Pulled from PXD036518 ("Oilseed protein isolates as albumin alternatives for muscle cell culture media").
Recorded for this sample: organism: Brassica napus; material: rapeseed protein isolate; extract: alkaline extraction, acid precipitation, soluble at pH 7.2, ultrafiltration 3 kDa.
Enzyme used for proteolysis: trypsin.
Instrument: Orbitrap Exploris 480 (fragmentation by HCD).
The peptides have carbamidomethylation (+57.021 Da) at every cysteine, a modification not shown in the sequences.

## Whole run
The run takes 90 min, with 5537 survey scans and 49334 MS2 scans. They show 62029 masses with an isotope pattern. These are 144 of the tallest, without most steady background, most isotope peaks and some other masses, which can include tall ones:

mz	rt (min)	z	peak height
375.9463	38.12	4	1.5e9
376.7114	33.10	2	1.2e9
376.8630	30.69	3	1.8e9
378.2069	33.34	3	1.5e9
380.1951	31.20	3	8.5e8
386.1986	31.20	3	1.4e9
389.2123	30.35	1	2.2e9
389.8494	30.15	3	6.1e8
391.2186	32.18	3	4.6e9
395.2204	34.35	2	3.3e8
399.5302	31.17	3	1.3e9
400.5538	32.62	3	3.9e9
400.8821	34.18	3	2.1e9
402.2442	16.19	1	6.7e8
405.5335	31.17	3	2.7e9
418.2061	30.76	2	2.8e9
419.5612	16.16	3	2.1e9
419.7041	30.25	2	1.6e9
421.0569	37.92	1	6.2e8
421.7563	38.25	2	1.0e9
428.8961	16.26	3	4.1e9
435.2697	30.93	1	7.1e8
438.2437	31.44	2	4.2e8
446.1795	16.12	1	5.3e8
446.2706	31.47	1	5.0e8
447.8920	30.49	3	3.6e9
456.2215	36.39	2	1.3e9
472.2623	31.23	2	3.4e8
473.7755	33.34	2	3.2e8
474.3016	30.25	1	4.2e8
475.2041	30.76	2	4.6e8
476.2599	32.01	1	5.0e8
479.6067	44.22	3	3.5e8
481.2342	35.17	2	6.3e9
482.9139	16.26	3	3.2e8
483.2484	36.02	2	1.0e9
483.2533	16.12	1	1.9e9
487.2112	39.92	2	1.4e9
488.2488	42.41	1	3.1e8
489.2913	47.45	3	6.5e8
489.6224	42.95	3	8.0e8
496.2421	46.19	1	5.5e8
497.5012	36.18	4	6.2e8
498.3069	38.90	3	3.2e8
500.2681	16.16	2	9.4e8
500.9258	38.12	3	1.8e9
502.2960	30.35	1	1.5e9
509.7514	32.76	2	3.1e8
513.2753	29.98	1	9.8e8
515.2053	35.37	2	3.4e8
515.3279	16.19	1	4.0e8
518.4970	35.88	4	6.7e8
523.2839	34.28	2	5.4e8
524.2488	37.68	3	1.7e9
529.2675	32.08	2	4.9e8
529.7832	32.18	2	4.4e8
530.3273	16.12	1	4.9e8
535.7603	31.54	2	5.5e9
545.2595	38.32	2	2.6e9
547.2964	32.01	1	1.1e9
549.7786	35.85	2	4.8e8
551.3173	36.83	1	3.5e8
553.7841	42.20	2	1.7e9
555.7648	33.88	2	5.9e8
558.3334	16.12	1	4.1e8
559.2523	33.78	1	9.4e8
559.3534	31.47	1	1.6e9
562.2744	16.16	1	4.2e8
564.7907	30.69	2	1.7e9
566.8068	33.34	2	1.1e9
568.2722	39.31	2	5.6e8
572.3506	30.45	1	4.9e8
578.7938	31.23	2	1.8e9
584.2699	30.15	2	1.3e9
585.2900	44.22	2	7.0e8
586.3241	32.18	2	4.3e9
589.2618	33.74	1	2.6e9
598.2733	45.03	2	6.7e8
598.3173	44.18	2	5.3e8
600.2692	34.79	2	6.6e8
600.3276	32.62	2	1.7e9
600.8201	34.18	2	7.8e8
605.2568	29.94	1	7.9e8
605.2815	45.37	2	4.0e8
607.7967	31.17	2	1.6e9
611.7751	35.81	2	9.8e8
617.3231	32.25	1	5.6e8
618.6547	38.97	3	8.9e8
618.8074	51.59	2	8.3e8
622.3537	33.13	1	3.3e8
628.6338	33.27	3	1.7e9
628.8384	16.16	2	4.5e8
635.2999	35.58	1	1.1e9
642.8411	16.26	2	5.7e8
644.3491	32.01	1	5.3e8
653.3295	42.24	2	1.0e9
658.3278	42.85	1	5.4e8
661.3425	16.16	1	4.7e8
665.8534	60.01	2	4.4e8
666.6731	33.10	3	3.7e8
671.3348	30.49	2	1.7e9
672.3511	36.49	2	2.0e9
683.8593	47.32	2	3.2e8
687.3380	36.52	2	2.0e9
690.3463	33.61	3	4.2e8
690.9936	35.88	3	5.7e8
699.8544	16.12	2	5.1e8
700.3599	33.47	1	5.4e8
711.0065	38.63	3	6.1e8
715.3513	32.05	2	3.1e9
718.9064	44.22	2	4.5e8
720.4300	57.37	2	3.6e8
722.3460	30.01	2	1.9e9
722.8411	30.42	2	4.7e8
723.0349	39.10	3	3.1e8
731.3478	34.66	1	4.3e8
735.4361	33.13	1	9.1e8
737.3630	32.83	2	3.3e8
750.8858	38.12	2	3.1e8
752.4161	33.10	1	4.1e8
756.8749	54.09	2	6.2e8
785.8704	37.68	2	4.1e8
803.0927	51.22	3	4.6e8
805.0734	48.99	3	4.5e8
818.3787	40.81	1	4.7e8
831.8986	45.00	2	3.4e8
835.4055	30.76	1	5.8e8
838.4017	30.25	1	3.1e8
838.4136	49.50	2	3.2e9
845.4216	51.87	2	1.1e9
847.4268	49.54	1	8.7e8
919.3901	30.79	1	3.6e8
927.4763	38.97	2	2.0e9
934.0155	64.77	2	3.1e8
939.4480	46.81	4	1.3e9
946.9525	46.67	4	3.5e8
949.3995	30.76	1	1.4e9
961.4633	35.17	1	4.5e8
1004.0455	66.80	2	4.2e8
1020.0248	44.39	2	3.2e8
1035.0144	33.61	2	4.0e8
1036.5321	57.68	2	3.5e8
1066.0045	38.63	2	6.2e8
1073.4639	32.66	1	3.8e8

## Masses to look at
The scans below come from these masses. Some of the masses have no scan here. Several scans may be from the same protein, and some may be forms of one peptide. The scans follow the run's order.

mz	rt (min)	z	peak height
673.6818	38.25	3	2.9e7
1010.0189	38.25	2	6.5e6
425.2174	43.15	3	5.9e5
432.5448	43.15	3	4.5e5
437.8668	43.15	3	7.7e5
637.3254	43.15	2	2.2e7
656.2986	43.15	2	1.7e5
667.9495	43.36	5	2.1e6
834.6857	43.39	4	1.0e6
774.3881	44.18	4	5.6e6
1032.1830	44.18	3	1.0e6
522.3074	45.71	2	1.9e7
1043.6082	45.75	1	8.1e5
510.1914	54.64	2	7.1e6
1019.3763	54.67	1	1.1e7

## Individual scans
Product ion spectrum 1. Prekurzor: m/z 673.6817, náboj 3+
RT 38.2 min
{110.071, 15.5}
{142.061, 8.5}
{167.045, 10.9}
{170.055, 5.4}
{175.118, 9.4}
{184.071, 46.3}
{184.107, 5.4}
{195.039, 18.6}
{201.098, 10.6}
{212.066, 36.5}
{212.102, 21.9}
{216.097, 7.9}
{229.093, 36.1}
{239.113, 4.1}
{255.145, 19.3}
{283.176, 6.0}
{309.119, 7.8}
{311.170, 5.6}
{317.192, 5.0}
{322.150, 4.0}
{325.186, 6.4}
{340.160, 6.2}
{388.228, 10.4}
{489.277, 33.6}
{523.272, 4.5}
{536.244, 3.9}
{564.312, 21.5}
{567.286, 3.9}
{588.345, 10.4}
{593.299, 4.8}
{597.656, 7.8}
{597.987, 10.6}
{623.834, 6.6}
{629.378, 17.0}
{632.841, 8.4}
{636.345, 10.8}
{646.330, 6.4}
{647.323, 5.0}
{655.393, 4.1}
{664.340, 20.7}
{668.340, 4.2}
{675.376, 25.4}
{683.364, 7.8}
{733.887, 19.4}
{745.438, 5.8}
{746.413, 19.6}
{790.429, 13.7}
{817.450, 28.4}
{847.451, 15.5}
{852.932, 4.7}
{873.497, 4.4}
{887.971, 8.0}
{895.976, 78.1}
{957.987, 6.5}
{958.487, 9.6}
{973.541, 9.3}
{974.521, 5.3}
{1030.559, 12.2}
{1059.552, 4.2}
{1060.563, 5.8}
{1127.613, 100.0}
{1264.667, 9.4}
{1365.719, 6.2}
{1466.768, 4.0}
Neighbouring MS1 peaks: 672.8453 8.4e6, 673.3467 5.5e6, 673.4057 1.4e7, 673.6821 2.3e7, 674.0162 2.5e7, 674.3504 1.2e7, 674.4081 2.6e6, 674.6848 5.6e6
Fragment matches:
ion	m/z
y13	1127.613
y19++	895.976
b2-NH3	212.066
b2	229.093
y5	489.277
y9	817.450
y7	675.376
int. NP	212.102
y13++	564.312
int. PNLTTH	664.340
y8	746.413
y16++	733.887
H immonium	110.071
y18++	847.451
y17++	790.429
y12	1030.559
a2	201.098
y19+++ isotope	597.987
y6	588.345
y4	388.228
y1	175.118
y14	1264.667
y11	973.541
y14++	632.841
b3-NH3	309.119
y19+++	597.656
y15++	683.364
y14-H2O++	623.834
int. PNL	325.186
y15	1365.719
int. TTH	340.160
int. PGGV	311.170
int. NP-CO	184.107
y3	317.192
int. TH	239.113
int. TTH-H2O	322.150
y16	1466.768
b5-NH3	536.244
Peptide call: NNPNLTTHPGGVAASVTAAAR (99%)

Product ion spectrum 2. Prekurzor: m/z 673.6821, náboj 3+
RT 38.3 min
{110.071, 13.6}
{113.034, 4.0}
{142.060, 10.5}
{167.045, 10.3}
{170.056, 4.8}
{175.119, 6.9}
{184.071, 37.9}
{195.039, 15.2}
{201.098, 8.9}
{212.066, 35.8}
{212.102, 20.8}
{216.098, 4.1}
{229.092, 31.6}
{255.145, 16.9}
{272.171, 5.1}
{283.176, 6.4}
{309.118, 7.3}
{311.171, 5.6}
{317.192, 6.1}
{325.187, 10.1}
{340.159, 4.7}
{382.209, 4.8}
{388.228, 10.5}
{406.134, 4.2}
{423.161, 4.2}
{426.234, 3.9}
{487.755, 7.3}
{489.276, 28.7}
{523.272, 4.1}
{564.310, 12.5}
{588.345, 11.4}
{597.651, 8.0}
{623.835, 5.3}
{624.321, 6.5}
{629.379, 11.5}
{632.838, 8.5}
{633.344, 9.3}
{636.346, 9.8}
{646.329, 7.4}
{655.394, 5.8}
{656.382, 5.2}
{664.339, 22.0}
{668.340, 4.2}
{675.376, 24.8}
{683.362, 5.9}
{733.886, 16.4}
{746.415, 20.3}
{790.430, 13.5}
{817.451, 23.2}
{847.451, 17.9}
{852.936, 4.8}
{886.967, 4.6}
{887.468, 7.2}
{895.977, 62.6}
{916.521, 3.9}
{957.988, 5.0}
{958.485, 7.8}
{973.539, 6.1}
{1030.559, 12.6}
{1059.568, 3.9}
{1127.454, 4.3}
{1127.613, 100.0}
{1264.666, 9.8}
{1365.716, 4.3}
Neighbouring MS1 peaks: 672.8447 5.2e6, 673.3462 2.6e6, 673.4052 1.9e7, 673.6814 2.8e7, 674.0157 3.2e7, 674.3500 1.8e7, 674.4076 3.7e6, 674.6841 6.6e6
The same precursor as scan 1 and at about the same time. Shared peaks include that scan's y14++, y15, y15++, y16++, y17++, y18++, y19++ and y19+++.
Fragment matches:
ion	m/z
y13	1127.613
y19++	895.977
b2-NH3	212.066
b2	229.092
y5	489.276
y7	675.376
y9	817.451
int. PNLTTH	664.339
int. NP	212.102
y8	746.415
y18++	847.451
y16++	733.886
H immonium	110.071
y17++	790.430
y12	1030.559
y13++	564.310
y6	588.345
y4	388.228
int. PNL	325.187
y14	1264.666
y14++ isotope	633.344
a2	201.098
y14++	632.838
y19+++	597.651
b3-NH3	309.118
y19-NH3++	887.468
y1	175.119
y14-NH3++	624.321
y3	317.192
y11	973.539
y15++	683.362
int. PGGV	311.171
y14-H2O++	623.835
int. PGGVA	382.209
int. TTH	340.159
y19-H2O++	886.967
y15	1365.716
b4-NH3	423.161
int. PNLT	426.234
y10	916.521
Peptide call: NNPNLTTHPGGVAASVTAAAR (99%)

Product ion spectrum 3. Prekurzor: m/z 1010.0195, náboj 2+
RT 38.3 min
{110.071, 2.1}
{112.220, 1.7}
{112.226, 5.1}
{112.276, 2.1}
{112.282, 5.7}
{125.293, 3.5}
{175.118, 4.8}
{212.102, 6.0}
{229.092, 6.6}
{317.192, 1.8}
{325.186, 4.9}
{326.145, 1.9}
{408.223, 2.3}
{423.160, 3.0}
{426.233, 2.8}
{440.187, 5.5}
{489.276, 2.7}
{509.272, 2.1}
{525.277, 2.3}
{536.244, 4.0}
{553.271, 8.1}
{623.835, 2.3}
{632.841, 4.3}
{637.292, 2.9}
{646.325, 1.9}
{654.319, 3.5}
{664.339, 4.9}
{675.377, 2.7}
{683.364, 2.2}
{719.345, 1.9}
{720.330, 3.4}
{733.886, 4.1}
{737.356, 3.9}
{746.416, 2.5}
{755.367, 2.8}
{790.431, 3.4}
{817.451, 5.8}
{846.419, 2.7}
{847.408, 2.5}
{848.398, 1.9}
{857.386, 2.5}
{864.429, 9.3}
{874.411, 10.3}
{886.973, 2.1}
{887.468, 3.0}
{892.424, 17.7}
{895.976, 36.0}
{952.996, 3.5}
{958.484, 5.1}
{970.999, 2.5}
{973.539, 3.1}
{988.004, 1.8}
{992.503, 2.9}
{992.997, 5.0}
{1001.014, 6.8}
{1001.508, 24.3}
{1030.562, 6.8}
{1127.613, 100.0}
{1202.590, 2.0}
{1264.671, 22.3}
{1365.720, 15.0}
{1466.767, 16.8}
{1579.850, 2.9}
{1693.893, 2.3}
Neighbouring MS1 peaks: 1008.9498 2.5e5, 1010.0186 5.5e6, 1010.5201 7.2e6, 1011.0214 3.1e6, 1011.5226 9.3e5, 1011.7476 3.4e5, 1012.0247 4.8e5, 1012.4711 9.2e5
Same neutral mass as scan 2, in a different charge state and at about the same time. The peaks in common include scan 2's y13, y14, y14++, y15, y15++, y16++, y17++ and y19++.
Fragment matches:
ion	m/z
y13	1127.613
y19++	895.976
precursor-NH3++	1001.508
y14	1264.671
b8	892.424
y16	1466.767
y15	1365.720
b8-H2O	874.411
a8	864.429
b5	553.271
precursor-H2O++	1001.014
y12	1030.562
b2	229.092
int. NP	212.102
y9	817.451
b4	440.187
int. PNL	325.186
int. PNLTTH	664.339
y1	175.118
y14++	632.841
y16++	733.886
b5-NH3	536.244
b7-H2O	737.356
y20++	952.996
b6	654.319
y17++	790.431
y11	973.539
y19-NH3++	887.468
b4-NH3	423.160
y17	1579.850
b6-NH3	637.292
int. PNLT	426.233
b7	755.367
y7	675.377
y5	489.276
y8	746.416
y18	1693.893
y14-H2O++	623.835
a5	525.277
y15++	683.364
y19-H2O++	886.973
H immonium	110.071
b12	1202.590
b3	326.145
y3	317.192
Peptide call: NNPNLTTHPGGVAASVTAAAR (99%)

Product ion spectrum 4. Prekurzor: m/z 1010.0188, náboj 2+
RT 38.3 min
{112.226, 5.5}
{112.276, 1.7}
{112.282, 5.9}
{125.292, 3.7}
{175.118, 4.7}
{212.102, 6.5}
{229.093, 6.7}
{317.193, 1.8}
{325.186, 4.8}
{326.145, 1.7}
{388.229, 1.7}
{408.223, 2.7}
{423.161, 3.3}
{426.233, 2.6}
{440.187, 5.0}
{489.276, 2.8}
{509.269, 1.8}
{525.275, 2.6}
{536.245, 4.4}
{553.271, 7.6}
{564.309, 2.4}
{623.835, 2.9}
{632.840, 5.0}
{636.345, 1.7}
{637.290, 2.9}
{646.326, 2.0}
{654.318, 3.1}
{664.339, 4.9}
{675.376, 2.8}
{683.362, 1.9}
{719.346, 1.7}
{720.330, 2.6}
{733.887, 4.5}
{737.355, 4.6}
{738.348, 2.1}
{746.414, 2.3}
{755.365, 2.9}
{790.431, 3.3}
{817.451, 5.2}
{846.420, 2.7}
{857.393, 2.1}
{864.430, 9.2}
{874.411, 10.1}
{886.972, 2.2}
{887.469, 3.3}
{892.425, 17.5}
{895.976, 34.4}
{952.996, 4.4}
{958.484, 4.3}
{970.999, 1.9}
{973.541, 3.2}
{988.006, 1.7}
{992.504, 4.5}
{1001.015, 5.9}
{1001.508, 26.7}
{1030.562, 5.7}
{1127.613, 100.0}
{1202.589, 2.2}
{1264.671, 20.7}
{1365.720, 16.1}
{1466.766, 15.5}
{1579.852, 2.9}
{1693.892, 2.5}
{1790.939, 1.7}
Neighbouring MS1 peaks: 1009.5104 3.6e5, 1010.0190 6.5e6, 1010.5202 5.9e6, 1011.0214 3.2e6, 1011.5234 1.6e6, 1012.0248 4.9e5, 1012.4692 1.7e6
Same neutral mass as scan 1, in a different charge state and at about the same time. Recurring here: that scan's y14, y14++, y15, y15++, y16, y16++, y17++ and y19++.
Fragment matches:
ion	m/z
y13	1127.613
y19++	895.976
precursor-NH3++	1001.508
y14	1264.671
b8	892.425
y15	1365.720
y16	1466.766
b8-H2O	874.411
a8	864.430
b5	553.271
b2	229.093
int. NP	212.102
precursor-H2O++	1001.015
y12	1030.562
y9	817.451
y14++	632.840
b4	440.187
int. PNLTTH	664.339
int. PNL	325.186
y1	175.118
b7-H2O	737.355
y16++	733.887
y20++	952.996
b5-NH3	536.245
y19-NH3++	887.469
y17++	790.431
b4-NH3	423.161
y11	973.541
b6	654.318
b6-NH3	637.290
y17	1579.852
y14-H2O++	623.835
b7	755.365
y5	489.276
y7	675.376
int. PNLT	426.233
a5	525.275
y18	1693.892
y13++	564.309
y8	746.414
y19-H2O++	886.972
b12	1202.589
y15++	683.362
y3	317.193
y19	1790.939
y4	388.229
b3	326.145
Peptide call: NNPNLTTHPGGVAASVTAAAR (99%)

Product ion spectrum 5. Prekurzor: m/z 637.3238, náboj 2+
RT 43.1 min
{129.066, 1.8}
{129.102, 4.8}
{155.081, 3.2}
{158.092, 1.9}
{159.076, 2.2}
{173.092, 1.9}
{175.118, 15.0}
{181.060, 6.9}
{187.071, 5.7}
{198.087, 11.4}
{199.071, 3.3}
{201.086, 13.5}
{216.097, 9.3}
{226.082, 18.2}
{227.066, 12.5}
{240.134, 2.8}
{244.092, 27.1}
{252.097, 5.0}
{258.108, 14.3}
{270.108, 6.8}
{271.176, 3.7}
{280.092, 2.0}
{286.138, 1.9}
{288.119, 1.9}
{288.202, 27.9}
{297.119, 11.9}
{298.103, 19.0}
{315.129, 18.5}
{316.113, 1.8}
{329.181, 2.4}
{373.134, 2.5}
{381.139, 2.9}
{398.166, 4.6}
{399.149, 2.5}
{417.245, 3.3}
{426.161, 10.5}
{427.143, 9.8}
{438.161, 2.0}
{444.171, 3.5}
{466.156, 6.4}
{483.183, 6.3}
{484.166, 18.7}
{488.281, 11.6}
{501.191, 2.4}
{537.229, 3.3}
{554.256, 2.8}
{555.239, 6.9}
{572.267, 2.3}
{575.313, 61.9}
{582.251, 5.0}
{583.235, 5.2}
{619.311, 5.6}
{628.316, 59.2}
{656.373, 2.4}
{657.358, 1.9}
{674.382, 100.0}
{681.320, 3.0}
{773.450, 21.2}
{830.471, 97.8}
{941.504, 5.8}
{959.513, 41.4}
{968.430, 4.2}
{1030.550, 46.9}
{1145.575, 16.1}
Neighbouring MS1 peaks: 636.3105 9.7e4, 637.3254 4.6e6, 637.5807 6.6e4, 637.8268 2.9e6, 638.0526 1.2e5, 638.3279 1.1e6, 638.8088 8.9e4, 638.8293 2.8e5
Fragment matches:
ion	m/z
y6	674.382
y8	830.471
y5	575.313
precursor-H2O++	628.316
y10	1030.550
y9	959.513
y2	288.202
b2	244.092
y7	773.450
b3-NH3	298.103
b5-NH3	484.166
b3	315.129
b2-H2O	226.082
y11	1145.575
y1	175.118
int. AEG	258.108
int. AE	201.086
b2-NH3	227.066
b3-H2O	297.119
y4	488.281
b4-H2O	426.161
b4-NH3	427.143
a2	216.097
int. SAE-H2O	270.108
b5-H2O	483.183
y9-H2O	941.504
int. DA	187.071
b6-NH3	583.235
b6-H2O	582.251
b10-H2O	968.430
y2-NH3	271.176
b4	444.171
y3	417.245
b7-H2O	681.320
int. DAEG	373.134
y6-H2O	656.373
b5	501.191
y6-NH3++	329.181
int. SA	159.076
int. SAE	288.119
y6-NH3	657.358
int. AE-CO	173.092
y1-NH3	158.092
int. EGV	286.138
int. DAE	316.113
Peptide call: QDAEGVVSAELR (99%)

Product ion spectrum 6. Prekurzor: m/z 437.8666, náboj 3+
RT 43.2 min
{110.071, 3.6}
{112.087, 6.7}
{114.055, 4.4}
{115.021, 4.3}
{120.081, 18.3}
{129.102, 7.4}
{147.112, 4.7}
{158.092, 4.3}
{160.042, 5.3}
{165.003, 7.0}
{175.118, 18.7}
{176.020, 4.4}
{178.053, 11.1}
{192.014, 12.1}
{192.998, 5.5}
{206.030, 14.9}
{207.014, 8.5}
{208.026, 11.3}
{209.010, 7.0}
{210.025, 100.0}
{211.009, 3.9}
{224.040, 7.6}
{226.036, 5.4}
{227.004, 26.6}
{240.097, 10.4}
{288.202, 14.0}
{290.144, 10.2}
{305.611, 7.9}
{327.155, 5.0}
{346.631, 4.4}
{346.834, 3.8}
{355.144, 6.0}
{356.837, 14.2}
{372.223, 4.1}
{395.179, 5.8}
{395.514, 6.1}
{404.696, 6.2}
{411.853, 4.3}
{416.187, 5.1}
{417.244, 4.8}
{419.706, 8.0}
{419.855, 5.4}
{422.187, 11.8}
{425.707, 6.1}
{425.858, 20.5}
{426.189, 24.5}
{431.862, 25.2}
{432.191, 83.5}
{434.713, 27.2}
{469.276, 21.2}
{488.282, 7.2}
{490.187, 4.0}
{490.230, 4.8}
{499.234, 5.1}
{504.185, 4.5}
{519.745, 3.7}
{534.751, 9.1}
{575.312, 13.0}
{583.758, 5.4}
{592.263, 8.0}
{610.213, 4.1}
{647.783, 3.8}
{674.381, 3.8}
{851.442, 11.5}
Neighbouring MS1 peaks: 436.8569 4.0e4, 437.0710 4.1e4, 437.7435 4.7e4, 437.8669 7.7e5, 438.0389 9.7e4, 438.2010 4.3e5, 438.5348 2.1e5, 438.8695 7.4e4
Relative to scan 5, this peptide measures about 37.94 Da heavier. Shared peaks include that scan's y1, y2, y3, y4, y5 and y6.
Fragment matches:
ion	m/z
precursor-NH3+++	432.191
precursor-H2O+++	431.862
y1	175.118
y10+++	356.837
y2	288.202
y5	575.312
y10++	534.751
y11++	592.263
y4	488.282
R-NH3 immonium	112.087
y11+++ isotope	395.514
y11+++	395.179
y11-NH3++	583.758
y9++	499.234
y3	417.244
y9-H2O++	490.230
y1-NH3	158.092
y6	674.381
Peptide call: QDAEGVVSAELR + a calcium ion in place of two protons (+37.947 Da) (site open) (90%)

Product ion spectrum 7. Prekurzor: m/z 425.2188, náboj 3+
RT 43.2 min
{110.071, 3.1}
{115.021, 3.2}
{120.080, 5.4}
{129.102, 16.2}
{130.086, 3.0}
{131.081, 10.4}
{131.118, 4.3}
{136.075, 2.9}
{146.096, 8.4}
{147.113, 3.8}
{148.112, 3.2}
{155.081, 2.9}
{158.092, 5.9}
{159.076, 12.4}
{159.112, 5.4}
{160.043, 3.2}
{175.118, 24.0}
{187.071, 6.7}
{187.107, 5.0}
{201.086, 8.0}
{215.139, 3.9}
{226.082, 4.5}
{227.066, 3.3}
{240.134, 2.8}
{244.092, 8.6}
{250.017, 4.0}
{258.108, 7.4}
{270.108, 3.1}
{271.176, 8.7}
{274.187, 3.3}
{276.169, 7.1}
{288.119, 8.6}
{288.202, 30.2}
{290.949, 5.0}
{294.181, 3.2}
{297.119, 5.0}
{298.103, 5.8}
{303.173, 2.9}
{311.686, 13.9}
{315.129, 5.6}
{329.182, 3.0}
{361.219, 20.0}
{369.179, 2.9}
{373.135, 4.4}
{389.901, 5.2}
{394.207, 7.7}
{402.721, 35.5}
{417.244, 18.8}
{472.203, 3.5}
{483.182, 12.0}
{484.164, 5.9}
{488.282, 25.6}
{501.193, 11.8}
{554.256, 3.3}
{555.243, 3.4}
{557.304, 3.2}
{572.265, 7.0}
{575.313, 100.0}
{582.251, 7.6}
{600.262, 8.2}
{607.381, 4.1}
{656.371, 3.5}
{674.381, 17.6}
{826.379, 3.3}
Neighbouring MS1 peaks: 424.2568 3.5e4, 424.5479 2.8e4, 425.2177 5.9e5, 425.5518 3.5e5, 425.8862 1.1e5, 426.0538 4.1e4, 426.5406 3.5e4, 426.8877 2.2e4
Same neutral mass as scan 5, in a different charge state and at about the same time. Shared peaks include scan 5's b3, b5, y1, y2, y3, y4, y5 and y6.
Fragment matches:
ion	m/z
y5	575.313
y2	288.202
y4	488.282
y1	175.118
y3	417.244
y6	674.381
int. SA	159.076
b5-H2O	483.182
b5	501.193
int. SA-CO	131.081
y2-NH3	271.176
b2	244.092
int. SAE	288.119
b6	600.262
int. AE	201.086
b6-H2O	582.251
int. AEG	258.108
a6	572.265
int. DA	187.071
b5-NH3	484.164
y1-NH3	158.092
b3-NH3	298.103
b3	315.129
int. VS-CO	159.112
b3-H2O	297.119
int. VS	187.107
b2-H2O	226.082
int. DAEG	373.135
y6-H2O	656.371
b2-NH3	227.066
y5-H2O	557.304
int. SAE-H2O	270.108
y6-NH3++	329.182
Peptide call: QDAEGVVSAELR (99%)

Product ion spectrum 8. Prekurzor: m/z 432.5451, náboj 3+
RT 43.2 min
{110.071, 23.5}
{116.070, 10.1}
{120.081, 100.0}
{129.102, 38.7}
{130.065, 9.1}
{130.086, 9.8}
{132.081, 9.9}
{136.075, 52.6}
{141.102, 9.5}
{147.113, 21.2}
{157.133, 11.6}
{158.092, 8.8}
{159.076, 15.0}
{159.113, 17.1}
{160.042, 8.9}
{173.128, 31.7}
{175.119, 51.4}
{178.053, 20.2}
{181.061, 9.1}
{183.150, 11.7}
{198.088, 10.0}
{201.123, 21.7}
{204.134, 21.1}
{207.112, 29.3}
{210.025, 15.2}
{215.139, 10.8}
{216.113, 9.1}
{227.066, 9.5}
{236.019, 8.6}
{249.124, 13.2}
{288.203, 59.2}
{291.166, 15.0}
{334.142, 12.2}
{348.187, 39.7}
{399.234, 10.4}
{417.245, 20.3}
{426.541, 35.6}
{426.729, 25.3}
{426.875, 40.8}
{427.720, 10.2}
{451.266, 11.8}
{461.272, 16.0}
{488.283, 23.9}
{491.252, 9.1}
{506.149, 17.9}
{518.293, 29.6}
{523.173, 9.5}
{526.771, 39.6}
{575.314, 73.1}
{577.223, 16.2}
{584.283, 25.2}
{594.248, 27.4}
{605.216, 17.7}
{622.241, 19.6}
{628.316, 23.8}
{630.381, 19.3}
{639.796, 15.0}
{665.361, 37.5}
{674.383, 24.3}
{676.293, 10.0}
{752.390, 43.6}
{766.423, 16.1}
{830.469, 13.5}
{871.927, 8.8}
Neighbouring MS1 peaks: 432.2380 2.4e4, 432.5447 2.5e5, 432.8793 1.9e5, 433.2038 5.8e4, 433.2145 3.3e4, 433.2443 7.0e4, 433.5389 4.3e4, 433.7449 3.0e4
Compared with scan 7, the neutral mass is about 21.98 Da heavier. Recurring here: scan 7's y1, y2, y3, y4, y5 and y6. Moved by the same mass: that scan's b5 to 523.173, b6 to 622.241.
Fragment matches:
ion	m/z
y5	575.314
y2	288.203
y1	175.119
precursor-H2O+++ isotope	426.875
y10++	526.771
precursor-H2O+++	426.541
a6	594.248
y11++	584.283
y6	674.383
y4	488.283
y3	417.245
b6	622.241
b5-NH3	506.149
b6-NH3	605.216
y8	830.469
y3-H2O	399.234
b2-NH3	227.066
b5	523.173
y9++	491.252
y1-NH3	158.092
Peptide call: QDAEGVVSAELR with a sodium ion in place of a proton (+21.982 Da) (unlocalised) (90%)

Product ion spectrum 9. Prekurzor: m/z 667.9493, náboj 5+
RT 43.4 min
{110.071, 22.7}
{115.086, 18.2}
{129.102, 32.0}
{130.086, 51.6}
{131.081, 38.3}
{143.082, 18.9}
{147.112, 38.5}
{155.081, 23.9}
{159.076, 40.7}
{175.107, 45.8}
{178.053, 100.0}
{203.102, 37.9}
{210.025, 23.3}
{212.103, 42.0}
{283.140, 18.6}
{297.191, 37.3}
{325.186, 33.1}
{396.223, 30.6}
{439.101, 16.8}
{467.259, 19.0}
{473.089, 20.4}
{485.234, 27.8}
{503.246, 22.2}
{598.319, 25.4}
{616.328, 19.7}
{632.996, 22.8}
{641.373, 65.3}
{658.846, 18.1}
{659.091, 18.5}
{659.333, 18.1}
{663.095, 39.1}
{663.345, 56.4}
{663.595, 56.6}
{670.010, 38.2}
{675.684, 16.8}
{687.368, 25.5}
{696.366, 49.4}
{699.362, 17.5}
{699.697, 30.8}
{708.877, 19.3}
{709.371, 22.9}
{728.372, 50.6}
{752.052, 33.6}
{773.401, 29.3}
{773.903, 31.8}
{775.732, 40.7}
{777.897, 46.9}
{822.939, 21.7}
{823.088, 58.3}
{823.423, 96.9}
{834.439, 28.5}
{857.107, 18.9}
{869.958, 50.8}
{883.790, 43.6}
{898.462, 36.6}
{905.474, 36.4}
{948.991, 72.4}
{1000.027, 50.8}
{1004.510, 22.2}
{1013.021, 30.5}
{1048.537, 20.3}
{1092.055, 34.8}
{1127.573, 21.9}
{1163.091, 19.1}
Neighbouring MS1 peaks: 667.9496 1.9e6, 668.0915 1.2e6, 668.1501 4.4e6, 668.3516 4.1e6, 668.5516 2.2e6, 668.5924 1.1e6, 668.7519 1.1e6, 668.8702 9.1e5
Fragment matches:
ion	m/z
b10-H2O	823.423
y17++	948.991
y1-NH3	130.086
y15++	869.958
y20+++	728.372
y13++	777.897
y26+++	883.790
int. PGG	212.103
b2	159.076
y22+++	775.732
y1	147.112
a2	131.081
b11	898.462
y16++	905.474
y20++	1092.055
y21+++	752.052
int. PGGI	325.186
y1-H2O	129.102
y19+++ isotope	699.697
int. PGGIA	396.223
y18++	1013.021
y14++	834.439
b6-H2O	485.234
b8	687.368
b7-H2O	598.319
int. PG	155.081
y12++	709.371
y17+++	632.996
H immonium	110.071
y18-NH3++	1004.510
b6	503.246
y21++	1127.573
y19++	1048.537
b7	616.328
y22++	1163.091
int. PGGIAA	467.259
int. AA	143.082
int. APGG	283.140
int. AA-CO	115.086
y19+++	699.362
y18+++	675.684
Peptide call: ASGTSVIAPGGIAASAQSAAIHNATVDRDEEKIK (99%)

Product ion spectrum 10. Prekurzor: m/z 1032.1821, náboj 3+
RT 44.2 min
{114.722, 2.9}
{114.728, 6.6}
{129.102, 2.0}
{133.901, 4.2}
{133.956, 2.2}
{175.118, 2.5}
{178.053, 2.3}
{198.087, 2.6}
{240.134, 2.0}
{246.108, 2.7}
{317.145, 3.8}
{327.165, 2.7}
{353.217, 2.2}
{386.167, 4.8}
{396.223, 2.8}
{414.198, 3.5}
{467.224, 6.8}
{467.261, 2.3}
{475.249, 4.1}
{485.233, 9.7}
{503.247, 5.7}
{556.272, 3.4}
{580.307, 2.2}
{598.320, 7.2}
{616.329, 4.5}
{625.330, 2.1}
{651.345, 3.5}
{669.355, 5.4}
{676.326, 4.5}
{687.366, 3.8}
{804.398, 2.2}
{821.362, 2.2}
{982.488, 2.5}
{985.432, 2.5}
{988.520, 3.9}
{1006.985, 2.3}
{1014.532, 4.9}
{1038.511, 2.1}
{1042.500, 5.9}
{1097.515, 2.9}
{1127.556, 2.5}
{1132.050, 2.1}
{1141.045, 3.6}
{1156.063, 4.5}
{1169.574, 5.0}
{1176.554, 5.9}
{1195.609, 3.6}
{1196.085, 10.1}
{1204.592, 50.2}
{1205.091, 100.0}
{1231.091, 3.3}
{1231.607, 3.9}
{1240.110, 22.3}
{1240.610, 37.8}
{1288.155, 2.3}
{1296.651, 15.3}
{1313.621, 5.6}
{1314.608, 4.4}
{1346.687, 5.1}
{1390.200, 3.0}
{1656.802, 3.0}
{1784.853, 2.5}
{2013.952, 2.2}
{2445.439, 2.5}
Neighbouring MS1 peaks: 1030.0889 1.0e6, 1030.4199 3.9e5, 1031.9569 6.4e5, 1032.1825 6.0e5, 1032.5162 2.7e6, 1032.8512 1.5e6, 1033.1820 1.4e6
Compared with scan 9, the neutral mass is about 241.19 Da lighter. Shared peaks include that scan's b6, b7 and b8. Moved by the same mass, divided by the ion's charge: that scan's y21++ to 1006.985 (y19++ here), y22++ to 1042.500 (y20++ here).
Fragment matches:
ion	m/z
y24++ isotope	1205.091
y24++	1204.592
y25++ isotope	1240.610
y25++	1240.110
y26++	1296.651
y24-NH3++	1196.085
b6-H2O	485.233
b7-H2O	598.320
y20++	1042.500
y10	1176.554
b6	503.247
b8-H2O	669.355
b5-H2O	386.167
y23++	1156.063
y5	676.326
b7	616.329
a6	475.249
y25-NH3++	1231.607
b8	687.366
b4	317.145
int. PGGIA	396.223
int. SGT	246.108
b3-H2O	198.087
y22++	1127.556
y19++	1006.985
int. PGGIAA	467.261
b28++	1288.155
y1-H2O	129.102
Peptide call: ASGTSVIAPGGIAASAQSAAIHNATVDRDEEK (90%)

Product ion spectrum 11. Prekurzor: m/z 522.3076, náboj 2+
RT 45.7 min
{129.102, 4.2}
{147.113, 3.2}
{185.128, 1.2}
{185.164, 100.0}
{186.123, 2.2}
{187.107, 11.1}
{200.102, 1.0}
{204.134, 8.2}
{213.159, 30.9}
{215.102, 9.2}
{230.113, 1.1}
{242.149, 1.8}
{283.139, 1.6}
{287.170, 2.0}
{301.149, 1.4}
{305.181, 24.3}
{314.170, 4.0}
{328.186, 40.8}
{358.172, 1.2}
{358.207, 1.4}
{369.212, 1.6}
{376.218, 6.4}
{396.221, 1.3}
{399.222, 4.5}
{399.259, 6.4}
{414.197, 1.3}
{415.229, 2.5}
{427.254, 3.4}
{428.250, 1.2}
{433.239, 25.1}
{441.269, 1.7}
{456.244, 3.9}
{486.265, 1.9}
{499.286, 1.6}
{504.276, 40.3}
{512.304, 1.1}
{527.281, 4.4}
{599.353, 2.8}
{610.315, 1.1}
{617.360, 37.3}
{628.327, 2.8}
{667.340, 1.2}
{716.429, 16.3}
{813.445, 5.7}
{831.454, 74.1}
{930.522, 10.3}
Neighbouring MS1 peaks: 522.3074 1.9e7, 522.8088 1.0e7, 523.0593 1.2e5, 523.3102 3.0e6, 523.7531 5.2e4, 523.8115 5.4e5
Fragment matches:
ion	m/z
a2	185.164
y9	831.454
b3	328.186
y6	504.276
y7	617.360
b2	213.159
y5	433.239
y3	305.181
y8	716.429
y2-NH3	187.107
y10	930.522
int. VD	215.102
y2	204.134
a4	399.259
y4	376.218
y9-H2O	813.445
int. DVLA	399.222
y1-H2O	129.102
int. VDV	314.170
b4	427.254
y1	147.113
y7-H2O	599.353
y5-H2O	415.229
y2-H2O	186.123
y3-H2O	287.170
y6-H2O	486.265
int. LAG	242.149
y4-H2O	358.207
int. AGAT	301.149
int. LA	185.128
int. GAT	230.113
int. AGA	200.102
Peptide call: LVDVLAGATGK (99%)

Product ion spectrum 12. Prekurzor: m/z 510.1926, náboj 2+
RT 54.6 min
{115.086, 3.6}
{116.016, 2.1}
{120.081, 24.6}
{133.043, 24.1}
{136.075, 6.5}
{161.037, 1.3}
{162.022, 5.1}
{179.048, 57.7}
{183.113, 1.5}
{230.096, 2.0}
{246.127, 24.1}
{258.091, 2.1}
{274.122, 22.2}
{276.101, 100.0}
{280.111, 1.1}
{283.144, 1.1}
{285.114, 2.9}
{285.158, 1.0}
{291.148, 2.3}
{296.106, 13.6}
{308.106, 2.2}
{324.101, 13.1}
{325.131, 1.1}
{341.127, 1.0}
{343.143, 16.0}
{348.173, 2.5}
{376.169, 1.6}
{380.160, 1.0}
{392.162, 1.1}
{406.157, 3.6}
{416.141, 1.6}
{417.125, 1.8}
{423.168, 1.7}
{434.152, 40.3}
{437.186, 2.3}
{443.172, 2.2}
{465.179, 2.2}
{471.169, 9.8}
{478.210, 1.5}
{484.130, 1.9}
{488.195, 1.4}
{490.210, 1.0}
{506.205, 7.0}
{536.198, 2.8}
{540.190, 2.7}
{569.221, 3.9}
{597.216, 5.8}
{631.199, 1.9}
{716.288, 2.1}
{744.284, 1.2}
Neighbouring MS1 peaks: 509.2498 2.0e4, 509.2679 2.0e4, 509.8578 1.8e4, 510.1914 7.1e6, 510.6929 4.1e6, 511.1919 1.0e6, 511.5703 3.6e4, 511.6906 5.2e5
Fragment matches:
ion	m/z
y2	276.101
y1	179.048
b3	434.152
F immonium	120.081
a1	133.043
a2	246.127
b2	274.122
int. CY-CO	296.106
int. CY	324.101
int. CYF	471.169
Y immonium	136.075
b4	597.216
a4	569.221
a3	406.157
int. ICY	437.186
a5	716.288
y2-H2O	258.091
y3	423.168
b3-H2O	416.141
y1-H2O	161.037
b5	744.284
Peptide call: CICYFPC (99%)

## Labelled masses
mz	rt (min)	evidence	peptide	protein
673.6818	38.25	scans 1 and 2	NNPNLTTHPGGVAASVTAAAR	SMP domain-containing protein (A0ABQ8DBS2)
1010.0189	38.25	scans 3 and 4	NNPNLTTHPGGVAASVTAAAR	SMP domain-containing protein (A0ABQ8DBS2)
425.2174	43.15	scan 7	QDAEGVVSAELR	SMP domain-containing protein (A0ABQ8DBS2)
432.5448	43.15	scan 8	QDAEGVVSAELR + a sodium ion in place of a proton (+21.982 Da) (site open)	SMP domain-containing protein (A0ABQ8DBS2)
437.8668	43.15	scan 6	QDAEGVVSAELR + a calcium ion in place of two protons (+37.947 Da) (site open)	SMP domain-containing protein (A0ABQ8DBS2)
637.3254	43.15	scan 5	QDAEGVVSAELR	SMP domain-containing protein (A0ABQ8DBS2)
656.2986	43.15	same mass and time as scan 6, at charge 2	QDAEGVVSAELR and a calcium ion in place of two protons (+37.947 Da), position not fixed by the fragments	SMP domain-containing protein (A0ABQ8DBS2)
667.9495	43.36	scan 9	ASGTSVIAPGGIAASAQSAAIHNATVDRDEEKIK	SMP domain-containing protein (A0ABQ8DBS2)
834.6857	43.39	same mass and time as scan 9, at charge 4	ASGTSVIAPGGIAASAQSAAIHNATVDRDEEKIK	SMP domain-containing protein (A0ABQ8DBS2)
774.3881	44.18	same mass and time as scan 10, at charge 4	ASGTSVIAPGGIAASAQSAAIHNATVDRDEEK	SMP domain-containing protein (A0ABQ8DBS2)
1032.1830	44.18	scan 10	ASGTSVIAPGGIAASAQSAAIHNATVDRDEEK	SMP domain-containing protein (A0ABQ8DBS2)
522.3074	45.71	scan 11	LVDVLAGATGK	SMP domain-containing protein (A0ABQ8DBS2)
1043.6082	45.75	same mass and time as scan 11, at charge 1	LVDVLAGATGK	SMP domain-containing protein (A0ABQ8DBS2)
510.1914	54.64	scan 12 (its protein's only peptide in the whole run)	CICYFPC	Knottins-like domain-containing protein (A0ABQ8AZH4) (rests on one peptide)
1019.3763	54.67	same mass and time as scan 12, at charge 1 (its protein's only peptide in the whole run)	CICYFPC	Knottins-like domain-containing protein (A0ABQ8AZH4) (rests on one peptide)

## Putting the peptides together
- Scans 1, 2, 3, 4, 5, 6, 7, 8, 9, 10 and 11: 5 peptides of SMP domain-containing protein (HID58_018929, A0ABQ8DBS2). These scans cover residues 169-213 and 223-255 of its 262 residues.